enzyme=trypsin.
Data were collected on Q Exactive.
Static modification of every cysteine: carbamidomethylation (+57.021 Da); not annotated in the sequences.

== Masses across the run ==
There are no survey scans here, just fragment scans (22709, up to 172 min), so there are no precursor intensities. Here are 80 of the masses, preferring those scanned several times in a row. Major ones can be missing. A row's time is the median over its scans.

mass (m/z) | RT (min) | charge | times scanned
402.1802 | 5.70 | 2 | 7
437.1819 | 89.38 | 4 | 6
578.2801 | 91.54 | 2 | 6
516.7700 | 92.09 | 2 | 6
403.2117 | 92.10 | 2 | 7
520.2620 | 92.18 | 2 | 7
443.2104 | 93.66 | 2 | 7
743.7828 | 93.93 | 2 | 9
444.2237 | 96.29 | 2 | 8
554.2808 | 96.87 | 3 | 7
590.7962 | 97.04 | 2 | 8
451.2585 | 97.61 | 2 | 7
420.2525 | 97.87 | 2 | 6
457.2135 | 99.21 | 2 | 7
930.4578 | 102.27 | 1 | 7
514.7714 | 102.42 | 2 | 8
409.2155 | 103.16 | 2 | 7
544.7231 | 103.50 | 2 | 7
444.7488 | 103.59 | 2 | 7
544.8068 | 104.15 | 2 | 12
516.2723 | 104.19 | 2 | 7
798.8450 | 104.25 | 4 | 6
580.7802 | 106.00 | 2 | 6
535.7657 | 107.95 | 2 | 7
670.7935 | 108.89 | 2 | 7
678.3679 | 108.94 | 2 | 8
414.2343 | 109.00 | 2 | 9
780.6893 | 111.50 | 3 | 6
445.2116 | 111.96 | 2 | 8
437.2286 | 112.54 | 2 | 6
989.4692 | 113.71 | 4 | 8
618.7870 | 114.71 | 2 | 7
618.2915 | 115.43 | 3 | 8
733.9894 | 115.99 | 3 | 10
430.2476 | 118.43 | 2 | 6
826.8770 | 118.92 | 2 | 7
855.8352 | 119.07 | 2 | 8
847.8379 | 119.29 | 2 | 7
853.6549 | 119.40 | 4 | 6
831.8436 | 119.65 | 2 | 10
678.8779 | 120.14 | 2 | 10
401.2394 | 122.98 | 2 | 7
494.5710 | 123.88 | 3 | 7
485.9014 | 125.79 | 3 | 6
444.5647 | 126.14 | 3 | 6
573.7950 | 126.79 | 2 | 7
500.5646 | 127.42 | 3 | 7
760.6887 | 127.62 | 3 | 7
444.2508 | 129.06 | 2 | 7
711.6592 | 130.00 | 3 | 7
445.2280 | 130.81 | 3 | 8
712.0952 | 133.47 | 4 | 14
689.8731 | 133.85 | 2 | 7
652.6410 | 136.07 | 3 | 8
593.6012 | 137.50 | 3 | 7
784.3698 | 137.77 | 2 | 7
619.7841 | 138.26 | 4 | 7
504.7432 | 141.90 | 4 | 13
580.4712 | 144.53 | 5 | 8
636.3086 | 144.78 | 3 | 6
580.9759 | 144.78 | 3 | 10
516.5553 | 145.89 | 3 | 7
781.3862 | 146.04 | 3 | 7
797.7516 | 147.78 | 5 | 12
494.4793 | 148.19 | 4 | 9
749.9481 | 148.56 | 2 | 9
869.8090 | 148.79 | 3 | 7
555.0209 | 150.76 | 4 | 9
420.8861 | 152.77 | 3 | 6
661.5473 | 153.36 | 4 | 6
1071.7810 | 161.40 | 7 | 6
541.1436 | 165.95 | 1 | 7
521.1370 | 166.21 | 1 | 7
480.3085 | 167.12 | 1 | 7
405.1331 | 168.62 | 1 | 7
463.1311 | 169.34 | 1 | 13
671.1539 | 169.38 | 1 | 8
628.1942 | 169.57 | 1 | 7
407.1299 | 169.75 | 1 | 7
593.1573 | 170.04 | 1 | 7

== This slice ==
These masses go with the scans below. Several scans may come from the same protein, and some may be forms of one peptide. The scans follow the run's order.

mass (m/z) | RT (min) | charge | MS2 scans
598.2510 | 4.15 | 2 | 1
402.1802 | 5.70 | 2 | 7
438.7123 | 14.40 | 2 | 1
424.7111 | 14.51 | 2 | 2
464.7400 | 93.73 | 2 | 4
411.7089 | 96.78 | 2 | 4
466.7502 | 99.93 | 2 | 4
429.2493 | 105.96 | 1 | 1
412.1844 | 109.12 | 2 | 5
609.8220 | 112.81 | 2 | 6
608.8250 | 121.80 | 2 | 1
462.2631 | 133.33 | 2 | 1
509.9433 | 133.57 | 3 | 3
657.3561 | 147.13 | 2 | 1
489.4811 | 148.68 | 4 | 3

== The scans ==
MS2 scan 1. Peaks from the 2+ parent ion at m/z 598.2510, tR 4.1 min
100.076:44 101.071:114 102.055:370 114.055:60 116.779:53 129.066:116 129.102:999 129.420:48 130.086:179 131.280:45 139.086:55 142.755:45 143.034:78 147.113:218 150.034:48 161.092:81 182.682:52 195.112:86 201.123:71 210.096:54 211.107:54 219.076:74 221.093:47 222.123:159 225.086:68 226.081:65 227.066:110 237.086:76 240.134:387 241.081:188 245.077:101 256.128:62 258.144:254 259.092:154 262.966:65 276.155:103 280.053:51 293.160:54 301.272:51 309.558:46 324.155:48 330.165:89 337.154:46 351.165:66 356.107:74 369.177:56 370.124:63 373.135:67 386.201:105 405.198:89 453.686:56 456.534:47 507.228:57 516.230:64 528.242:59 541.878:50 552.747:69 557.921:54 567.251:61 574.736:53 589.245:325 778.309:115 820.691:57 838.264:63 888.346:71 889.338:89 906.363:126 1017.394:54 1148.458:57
Marked peaks:
y_1 +K 147.11
y_2 +E 276.16
b_2 +KE 258.14
b_5 +EDS 589.25
y_1-H2O 129.10
y_1-NH3 130.09
b_2-H2O 240.13
b_3-H2O 369.18
immonium E 102.06
Sequences that fit:
1. KEEDSSEDEK	90%

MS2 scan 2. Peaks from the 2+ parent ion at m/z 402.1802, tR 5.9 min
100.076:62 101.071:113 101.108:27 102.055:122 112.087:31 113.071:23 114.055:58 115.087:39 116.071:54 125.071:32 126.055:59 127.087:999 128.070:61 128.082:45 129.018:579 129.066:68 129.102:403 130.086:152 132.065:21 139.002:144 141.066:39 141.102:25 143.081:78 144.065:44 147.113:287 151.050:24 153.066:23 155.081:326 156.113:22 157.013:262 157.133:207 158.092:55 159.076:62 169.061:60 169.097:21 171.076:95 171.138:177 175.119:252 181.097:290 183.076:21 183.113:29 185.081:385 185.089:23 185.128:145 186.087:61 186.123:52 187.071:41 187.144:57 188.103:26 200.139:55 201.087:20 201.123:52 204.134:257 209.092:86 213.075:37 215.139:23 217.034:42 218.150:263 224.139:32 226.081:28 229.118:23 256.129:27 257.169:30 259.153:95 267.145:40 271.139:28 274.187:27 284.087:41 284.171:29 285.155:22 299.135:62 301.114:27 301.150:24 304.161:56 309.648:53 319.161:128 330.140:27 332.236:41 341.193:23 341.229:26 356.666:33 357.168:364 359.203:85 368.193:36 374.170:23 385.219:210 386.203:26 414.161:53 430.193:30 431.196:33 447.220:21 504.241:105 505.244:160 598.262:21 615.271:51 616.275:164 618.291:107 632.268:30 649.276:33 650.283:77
Marked peaks: none made
Sequences that fit: unidentified

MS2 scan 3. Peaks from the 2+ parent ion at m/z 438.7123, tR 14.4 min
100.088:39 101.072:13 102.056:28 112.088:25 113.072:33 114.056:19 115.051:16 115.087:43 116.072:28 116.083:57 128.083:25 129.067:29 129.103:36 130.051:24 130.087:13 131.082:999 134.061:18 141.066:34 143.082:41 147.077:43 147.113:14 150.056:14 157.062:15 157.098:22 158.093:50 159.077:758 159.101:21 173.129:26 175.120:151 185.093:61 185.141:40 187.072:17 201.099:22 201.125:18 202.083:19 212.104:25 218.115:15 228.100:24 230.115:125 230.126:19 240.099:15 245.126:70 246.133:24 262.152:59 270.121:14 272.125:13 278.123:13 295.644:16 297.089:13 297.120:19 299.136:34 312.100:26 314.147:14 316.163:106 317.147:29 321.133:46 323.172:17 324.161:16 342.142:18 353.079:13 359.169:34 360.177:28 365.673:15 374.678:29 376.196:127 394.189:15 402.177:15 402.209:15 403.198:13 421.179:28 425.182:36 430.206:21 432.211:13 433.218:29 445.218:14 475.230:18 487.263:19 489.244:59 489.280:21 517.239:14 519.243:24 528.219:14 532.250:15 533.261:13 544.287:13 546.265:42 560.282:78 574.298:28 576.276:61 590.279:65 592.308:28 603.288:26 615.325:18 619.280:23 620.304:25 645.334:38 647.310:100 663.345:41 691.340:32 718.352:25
Marked peaks:
y_1 +R 175.12
y_4 +ENQ 546.27
y_5 +T 647.31
y_5++ 324.16
y_6 +A 718.35
b_2 +TG 159.08
b_3 +A 230.12
y_1-NH3 158.09
b_2-H2O 141.07
b_3-H2O 212.10
a_2 131.08
parent-NH3++ 430.21
int GA 129.07
immonium Q 101.07
immonium E 102.06
immonium R-NH3 112.09
Sequences that fit:
1. TGATENQR	85%

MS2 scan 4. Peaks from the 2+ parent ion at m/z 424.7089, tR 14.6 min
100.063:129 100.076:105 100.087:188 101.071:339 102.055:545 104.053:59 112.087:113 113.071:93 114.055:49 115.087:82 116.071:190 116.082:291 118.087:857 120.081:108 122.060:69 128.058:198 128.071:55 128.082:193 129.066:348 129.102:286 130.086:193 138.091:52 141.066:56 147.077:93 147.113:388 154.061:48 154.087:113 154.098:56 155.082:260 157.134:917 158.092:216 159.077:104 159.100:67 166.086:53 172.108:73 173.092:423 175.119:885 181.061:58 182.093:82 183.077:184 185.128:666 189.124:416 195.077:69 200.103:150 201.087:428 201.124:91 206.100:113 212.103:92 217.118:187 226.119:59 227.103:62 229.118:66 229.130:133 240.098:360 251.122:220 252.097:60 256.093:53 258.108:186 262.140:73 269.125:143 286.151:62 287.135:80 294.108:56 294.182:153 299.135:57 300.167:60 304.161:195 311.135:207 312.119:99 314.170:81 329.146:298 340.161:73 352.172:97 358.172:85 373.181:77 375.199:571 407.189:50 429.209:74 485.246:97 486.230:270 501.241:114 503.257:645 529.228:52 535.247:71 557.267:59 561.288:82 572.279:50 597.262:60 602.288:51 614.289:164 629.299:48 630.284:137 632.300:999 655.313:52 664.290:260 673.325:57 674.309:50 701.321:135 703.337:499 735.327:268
Marked peaks:
y_1 +R 175.12
y_5 535.25
y_6 +E 664.29
y_7 +A 735.33
b_2 +LA 185.13
b_3 +E 314.17
y_1-NH3 158.09
a_2 157.13
immonium E 102.06
immonium R-NH3 112.09
Sequences that fit:
1. LAETSGDR	50%

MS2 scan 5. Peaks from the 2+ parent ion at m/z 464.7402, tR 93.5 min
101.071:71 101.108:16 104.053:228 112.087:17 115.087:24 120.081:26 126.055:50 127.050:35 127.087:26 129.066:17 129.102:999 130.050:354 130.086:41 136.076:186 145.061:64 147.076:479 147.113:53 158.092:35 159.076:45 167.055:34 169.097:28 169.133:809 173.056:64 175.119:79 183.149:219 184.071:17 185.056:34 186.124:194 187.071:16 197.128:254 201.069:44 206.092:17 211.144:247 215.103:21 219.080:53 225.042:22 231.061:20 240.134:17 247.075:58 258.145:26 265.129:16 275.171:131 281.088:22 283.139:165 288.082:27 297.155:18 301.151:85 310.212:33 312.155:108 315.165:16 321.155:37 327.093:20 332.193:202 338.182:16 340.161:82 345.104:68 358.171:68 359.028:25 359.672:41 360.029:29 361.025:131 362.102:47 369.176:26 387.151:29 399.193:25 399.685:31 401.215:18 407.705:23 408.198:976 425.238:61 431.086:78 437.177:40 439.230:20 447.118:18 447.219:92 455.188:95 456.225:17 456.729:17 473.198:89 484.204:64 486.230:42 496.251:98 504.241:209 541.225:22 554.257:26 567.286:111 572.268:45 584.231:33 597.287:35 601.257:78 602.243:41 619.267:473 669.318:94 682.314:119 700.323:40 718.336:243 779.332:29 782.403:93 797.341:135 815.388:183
Marked peaks:
y_1 +K 147.11
y_2 +Q 275.17
y_4 +DN 504.24
y_5 +D 619.27
b_2 +VP 197.13
b_3 +I 310.21
b_4 +D 425.24
y_1-H2O 129.10
y_1-NH3 130.09
y_2-NH3 258.15
y_4-H2O 486.23
y_5-H2O 601.26
y_5-NH3 602.24
a_2 169.13
parent-NH3++ 456.23
int DDN 345.10
immonium Q 101.07
immonium K 101.11
parent-NH3++ 13C 456.73
Sequences that fit:
1. VPIDDNQK	95%

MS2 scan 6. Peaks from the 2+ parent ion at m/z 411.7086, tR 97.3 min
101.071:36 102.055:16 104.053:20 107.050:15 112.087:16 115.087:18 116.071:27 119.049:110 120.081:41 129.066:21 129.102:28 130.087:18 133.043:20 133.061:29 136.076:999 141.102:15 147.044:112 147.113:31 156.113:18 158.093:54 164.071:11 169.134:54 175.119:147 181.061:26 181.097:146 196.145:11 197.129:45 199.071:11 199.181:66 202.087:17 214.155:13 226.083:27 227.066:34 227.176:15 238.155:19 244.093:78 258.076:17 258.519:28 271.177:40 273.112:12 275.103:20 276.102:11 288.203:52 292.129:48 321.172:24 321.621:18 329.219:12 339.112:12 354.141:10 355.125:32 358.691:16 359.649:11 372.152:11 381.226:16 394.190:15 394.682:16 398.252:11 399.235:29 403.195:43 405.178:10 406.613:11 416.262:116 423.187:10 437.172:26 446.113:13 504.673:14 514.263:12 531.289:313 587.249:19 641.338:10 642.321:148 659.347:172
Marked peaks: none made
Sequences that fit: unknown

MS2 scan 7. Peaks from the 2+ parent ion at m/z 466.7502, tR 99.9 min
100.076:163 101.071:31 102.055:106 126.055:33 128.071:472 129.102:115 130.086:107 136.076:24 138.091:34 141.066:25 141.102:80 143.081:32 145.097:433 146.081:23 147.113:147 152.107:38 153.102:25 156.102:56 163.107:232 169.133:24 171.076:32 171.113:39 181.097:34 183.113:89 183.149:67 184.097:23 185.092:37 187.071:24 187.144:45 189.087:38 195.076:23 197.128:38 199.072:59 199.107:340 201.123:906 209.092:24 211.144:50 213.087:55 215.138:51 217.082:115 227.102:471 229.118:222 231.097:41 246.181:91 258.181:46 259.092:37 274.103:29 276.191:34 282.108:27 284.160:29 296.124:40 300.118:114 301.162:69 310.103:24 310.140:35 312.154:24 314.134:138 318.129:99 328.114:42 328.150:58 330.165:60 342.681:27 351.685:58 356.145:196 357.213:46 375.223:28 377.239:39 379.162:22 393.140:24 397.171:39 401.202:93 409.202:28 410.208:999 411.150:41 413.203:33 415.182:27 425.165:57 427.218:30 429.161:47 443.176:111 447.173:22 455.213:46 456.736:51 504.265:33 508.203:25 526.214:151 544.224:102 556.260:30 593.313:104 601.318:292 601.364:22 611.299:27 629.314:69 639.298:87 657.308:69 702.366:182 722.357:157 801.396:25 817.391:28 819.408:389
Marked peaks:
y_1 +K 147.11
y_3 +LD 375.22
y_4 +E 504.27
y_7 +SID 819.41
y_7++ 410.21
b_2 +IS 201.12
y_1-H2O 129.10
y_1-NH3 130.09
y_3-H2O 357.21
y_7-H2O 801.40
y_7-H2O++ 401.20
b_2-H2O 183.11
immonium E 102.06
Sequences that fit:
1. ISIDELDK	55%
Probable co-eluting peptide: DLTPEEVK, 2+, precursor 465.74. Ions: b_2 229.12, y_2 246.18, b_3 330.17, b_4 427.22, b_5 556.26, y_5 601.32, y_6 702.37

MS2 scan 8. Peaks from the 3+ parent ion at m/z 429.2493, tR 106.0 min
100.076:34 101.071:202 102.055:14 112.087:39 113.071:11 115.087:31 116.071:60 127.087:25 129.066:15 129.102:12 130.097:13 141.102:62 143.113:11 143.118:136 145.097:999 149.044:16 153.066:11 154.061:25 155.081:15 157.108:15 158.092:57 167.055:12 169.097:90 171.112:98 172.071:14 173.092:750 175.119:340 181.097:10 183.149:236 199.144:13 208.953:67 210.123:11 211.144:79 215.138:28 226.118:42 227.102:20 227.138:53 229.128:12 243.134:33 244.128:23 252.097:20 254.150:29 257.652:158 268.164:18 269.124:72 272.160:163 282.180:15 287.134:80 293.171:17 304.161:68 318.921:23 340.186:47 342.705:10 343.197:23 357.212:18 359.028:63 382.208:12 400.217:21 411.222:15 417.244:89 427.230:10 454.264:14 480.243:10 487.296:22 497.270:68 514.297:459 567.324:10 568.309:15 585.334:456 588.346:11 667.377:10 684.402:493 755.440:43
Marked peaks:
y_1 +R 175.12
y_2 +E 304.16
b_5 585.33
b_5++ 293.17
b_6 +V 684.40
b_6++ 342.71
b_7 +A 755.44
y_1-H2O 157.11
y_1-NH3 158.09
y_2-NH3 287.13
b_2-H2O 169.10
b_3-H2O 282.18
b_5-H2O 567.32
b_5-NH3 568.31
b_6-NH3 667.38
immonium E 102.06
immonium R-NH3 112.09
Sequences that fit:
1. SVLREVAARER	80%
Probable co-eluting peptide: TAVAPIER, 2+, precursor 428.75. Ions: b_2 173.09, b_3 272.16, b_4 343.20, y_3 417.24, y_4 514.30

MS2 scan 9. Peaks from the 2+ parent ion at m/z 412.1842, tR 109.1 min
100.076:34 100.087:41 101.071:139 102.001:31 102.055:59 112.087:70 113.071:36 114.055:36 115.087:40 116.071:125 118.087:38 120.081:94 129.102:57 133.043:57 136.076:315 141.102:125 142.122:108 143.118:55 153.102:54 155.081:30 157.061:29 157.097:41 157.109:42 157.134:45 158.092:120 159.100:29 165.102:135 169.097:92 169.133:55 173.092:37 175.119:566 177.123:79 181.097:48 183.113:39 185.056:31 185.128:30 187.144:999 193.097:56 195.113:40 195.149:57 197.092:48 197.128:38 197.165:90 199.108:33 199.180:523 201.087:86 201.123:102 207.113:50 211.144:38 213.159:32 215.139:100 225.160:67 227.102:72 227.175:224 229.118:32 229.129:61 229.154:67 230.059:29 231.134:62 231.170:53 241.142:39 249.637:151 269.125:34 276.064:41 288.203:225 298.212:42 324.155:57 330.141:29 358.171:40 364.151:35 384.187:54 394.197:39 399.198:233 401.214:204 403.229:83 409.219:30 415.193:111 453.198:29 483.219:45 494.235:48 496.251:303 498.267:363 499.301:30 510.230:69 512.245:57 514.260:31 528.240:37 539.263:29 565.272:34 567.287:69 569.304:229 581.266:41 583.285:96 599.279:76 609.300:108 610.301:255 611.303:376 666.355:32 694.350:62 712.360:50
Marked peaks: none made
Sequences that fit: no confident match

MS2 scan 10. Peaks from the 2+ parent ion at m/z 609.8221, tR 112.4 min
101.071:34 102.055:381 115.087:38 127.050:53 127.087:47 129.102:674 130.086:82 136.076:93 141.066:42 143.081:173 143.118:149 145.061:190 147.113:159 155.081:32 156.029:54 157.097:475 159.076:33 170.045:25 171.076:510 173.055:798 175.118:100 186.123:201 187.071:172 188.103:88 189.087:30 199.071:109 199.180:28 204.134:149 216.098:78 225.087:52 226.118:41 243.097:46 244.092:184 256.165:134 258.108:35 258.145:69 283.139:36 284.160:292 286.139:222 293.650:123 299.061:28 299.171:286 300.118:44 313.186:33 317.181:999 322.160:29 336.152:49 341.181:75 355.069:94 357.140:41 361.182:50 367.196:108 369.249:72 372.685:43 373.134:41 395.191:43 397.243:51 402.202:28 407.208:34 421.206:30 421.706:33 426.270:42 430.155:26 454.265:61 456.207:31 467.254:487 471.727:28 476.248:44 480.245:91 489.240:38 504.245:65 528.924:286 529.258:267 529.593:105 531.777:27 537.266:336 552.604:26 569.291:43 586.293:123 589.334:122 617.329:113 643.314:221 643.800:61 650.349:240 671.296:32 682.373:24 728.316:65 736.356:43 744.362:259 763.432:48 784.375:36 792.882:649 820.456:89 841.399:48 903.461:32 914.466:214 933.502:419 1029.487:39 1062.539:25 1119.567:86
Marked peaks: none made
Sequences that fit: unknown

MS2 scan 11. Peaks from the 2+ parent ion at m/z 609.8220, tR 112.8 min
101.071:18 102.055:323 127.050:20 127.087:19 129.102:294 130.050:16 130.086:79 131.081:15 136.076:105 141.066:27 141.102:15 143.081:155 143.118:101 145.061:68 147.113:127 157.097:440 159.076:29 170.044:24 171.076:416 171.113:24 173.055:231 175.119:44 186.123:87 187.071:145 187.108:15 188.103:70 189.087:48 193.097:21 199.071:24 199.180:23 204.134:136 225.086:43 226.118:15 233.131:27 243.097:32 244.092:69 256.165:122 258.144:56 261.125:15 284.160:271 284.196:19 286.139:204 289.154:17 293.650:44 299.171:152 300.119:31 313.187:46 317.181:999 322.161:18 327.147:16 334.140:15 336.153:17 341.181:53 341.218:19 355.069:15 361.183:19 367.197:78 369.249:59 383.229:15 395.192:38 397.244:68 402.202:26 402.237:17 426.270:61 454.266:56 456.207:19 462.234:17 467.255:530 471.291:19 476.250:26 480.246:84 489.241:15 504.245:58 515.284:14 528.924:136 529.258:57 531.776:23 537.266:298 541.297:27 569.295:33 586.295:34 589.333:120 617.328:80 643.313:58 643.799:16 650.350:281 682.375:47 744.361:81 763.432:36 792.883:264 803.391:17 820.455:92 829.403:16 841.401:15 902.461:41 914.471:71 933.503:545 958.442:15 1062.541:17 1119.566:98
Marked peaks:
y_1 +K 147.11
y_4 +TGP 402.24
y_6 +FT 650.35
y_7 +L 763.43
b_4 341.18
b_5 +D 456.21
b_6 +L 569.30
y_1-H2O 129.10
y_1-NH3 130.09
y_3-NH3 284.16
a_2 157.10
a_4 313.19
a_6 541.30
Sequences that fit:
1. SPGVDLFTTGPK	30%

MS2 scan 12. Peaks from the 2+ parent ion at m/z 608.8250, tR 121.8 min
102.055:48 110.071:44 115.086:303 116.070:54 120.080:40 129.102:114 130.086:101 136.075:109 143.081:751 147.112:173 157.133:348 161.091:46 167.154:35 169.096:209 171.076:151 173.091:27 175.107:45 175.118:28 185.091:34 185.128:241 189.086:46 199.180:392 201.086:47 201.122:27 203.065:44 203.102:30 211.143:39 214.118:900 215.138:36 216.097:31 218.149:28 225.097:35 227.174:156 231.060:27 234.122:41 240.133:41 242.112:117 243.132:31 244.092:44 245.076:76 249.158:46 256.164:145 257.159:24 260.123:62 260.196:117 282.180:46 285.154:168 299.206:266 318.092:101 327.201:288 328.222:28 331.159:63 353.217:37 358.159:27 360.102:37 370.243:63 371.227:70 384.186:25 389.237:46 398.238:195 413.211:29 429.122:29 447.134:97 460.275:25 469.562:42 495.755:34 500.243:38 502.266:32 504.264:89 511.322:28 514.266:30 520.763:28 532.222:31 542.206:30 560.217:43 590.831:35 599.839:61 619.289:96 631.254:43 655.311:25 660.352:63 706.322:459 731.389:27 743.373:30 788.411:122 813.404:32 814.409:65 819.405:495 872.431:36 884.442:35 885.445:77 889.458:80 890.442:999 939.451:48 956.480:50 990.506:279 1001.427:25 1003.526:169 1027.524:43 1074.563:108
Marked peaks: none made
Sequences that fit: unknown
Seems to contain ions of: STAAAAEISHEK, 2+, precursor 607.80. Ions: y_1 147.11, b_2 189.09, b_3 260.12, b_4 331.16, y_3 413.21, y_4 500.24, y_8 884.44, b_10 939.45

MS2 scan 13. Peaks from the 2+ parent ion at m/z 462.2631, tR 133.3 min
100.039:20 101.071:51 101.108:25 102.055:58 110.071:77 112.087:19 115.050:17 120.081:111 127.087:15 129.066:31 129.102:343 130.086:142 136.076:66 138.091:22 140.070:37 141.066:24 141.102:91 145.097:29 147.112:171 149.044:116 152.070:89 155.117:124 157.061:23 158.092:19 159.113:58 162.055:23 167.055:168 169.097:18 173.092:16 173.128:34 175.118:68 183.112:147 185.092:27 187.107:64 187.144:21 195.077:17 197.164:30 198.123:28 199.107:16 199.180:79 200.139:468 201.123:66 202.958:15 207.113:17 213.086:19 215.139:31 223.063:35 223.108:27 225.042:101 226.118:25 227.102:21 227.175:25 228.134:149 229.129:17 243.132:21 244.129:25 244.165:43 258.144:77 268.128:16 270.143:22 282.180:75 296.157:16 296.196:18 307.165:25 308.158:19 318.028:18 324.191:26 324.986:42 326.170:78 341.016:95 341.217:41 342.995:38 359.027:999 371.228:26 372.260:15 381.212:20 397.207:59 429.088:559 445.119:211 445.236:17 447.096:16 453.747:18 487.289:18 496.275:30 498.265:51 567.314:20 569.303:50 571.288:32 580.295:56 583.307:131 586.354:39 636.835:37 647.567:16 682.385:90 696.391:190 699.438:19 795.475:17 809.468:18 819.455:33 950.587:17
Marked peaks:
y_1 +K 147.11
y_2 +P 244.17
y_3 +P 341.22
y_5 +EP 567.31
b_2 +KE 258.14
b_5 +VEP 583.31
y_1-H2O 129.10
y_1-NH3 130.09
y_3-NH3 324.19
a_1 101.11
parent-NH3++ 453.75
immonium E 102.06
Sequences that fit:
1. KEVEPPPK	50%

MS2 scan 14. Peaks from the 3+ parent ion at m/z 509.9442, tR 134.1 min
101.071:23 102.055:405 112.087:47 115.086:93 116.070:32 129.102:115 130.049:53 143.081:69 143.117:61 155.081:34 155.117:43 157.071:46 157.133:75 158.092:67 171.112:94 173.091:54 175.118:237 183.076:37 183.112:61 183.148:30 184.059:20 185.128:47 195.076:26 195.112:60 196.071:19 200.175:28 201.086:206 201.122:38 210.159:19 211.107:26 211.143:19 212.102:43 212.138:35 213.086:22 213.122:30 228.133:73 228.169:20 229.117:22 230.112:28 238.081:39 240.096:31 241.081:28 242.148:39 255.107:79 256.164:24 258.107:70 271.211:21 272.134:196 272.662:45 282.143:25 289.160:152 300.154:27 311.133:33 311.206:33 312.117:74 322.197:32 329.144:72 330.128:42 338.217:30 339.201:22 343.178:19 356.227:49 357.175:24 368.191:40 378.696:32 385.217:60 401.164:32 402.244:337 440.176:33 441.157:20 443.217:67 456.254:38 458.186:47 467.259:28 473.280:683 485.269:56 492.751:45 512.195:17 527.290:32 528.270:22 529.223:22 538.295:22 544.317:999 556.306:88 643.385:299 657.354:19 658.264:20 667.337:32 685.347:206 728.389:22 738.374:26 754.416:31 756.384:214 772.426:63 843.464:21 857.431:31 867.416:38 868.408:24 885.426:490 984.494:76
Marked peaks:
y_1 +R 175.12
y_4 +QGI 473.28
y_5 +A 544.32
y_5++ 272.66
b_2 +EQ 258.11
b_10++ 528.27
y_1-NH3 158.09
y_4-NH3 456.25
y_5-NH3 527.29
b_2-H2O 240.10
b_2-NH3 241.08
a_1 102.06
a_2 230.11
int DKLQ 485.27
immonium Q 101.07
immonium R-NH3 112.09
Sequences that fit:
1. EQGGKDKLQAQGIR	35%

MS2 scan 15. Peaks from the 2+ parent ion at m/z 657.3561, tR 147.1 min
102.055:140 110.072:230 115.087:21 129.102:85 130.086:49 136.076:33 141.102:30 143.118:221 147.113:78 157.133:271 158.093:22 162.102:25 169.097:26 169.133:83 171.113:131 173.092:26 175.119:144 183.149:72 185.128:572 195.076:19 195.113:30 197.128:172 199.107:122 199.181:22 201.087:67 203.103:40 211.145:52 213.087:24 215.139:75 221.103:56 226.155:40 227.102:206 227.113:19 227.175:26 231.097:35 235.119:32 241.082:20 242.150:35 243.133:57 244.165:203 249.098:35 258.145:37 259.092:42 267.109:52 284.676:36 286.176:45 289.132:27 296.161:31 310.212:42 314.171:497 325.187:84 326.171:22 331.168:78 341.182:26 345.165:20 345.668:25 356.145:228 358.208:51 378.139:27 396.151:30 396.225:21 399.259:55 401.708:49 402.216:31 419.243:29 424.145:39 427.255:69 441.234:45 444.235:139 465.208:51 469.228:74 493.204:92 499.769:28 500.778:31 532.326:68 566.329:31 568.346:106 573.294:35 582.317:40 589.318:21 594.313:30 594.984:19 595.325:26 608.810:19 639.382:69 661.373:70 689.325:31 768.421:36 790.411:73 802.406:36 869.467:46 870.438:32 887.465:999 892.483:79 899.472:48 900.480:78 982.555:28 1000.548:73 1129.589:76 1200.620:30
Marked peaks:
y_1 +R 175.12
y_7 790.41
y_8 +P 887.47
y_8++ 444.24
y_9 +L 1000.55
y_9++ 500.78
b_2 +EL 243.13
b_3 +A 314.17
b_4 +L 427.26
y_1-NH3 158.09
y_8-NH3 870.44
b_3-H2O 296.16
a_1 102.06
a_2 215.14
a_3 286.18
Sequences that fit:
1. ELALPGELTQSR	55%

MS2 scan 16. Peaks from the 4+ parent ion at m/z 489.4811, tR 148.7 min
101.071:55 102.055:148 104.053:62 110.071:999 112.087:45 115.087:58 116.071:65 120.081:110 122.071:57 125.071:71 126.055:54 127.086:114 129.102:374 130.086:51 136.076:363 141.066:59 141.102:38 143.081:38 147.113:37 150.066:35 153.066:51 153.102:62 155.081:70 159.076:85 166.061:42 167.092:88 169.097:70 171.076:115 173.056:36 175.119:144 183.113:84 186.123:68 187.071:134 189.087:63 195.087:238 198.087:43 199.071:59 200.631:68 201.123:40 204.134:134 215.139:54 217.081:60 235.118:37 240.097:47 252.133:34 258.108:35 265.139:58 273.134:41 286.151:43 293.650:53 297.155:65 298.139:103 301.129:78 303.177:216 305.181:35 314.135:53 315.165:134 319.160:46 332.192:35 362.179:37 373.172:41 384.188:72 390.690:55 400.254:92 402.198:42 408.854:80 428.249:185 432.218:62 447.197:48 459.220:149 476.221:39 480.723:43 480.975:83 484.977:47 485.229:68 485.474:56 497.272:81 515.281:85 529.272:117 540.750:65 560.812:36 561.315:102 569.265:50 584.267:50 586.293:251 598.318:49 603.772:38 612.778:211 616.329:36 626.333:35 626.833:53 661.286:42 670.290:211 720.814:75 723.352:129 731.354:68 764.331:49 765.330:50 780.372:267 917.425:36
Marked peaks:
y_1 +R 175.12
y_2 +Q 303.18
y_3 +E 432.22
y_4 +P 529.27
y_4++ 265.14
y_5 +G 586.29
y_5++ 293.65
y_6 +H 723.35
y_6++ 362.18
y_7 +G 780.37
y_7++ 390.69
y_8 +H 917.43
y_8++ 459.22
y_9++ +Y 540.75
y_10++ +S 584.27
y_11++ +G 612.78
y_11+++ 408.85
b_2 +KG 186.12
b_3 +E 315.17
b_4 +I 428.25
b_5 +S 515.28
b_6 +T 616.33
y_2-NH3 286.15
y_5-NH3 569.27
y_11-H2O++ 603.77
y_12-NH3++ 661.29
b_2-NH3 169.10
b_3-H2O 297.16
b_3-NH3 298.14
b_5-H2O 497.27
b_6-H2O 598.32
a_4 400.25
parent-NH3++++ 484.98
int GP-CO 127.09
int GP 155.08
int GE-CO 159.08
int HG-CO 167.09
int ST-H2O 171.08
int IS-H2O 183.11
int GE 187.07
int ST 189.09
int HG 195.09
int IS 201.12
int EQ-H2O 240.10
int EQ 258.11
int YH-CO 273.13
int YH 301.13
immonium Q 101.07
immonium E 102.06
immonium H 110.07
immonium R-NH3 112.09
immonium Y 136.08
parent-NH3++++ 13C 485.23
Sequences that fit:
1. KGEISTNGSYHGHGPEQR with an M+1 precursor	90%
Source protein: BMA-PQN-22 (Bma-pqn-22, A0A4E9ETY6)

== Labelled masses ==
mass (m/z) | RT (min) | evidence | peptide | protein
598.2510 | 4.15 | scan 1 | KEEDSSEDEK | -
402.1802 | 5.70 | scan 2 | no label | -
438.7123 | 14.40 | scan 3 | TGATENQR | -
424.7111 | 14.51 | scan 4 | LAETSGDR (uncertain) | -
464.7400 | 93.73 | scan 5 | VPIDDNQK | -
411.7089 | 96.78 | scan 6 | no label | -
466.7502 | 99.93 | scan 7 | ISIDELDK (uncertain) | -
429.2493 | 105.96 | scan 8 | SVLREVAARER (uncertain) | -
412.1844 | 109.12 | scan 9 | no label | -
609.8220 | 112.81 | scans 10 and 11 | SPGVDLFTTGPK (only a guess) | -
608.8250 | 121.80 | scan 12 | no label | -
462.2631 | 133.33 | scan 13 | KEVEPPPK (only a guess) | -
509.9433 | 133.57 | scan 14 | EQGGKDKLQAQGIR (only a guess) | -
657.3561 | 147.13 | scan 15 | ELALPGELTQSR (uncertain) | -
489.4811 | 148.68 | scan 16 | KGEISTNGSYHGHGPEQR with an M+1 precursor | Bma-pqn-22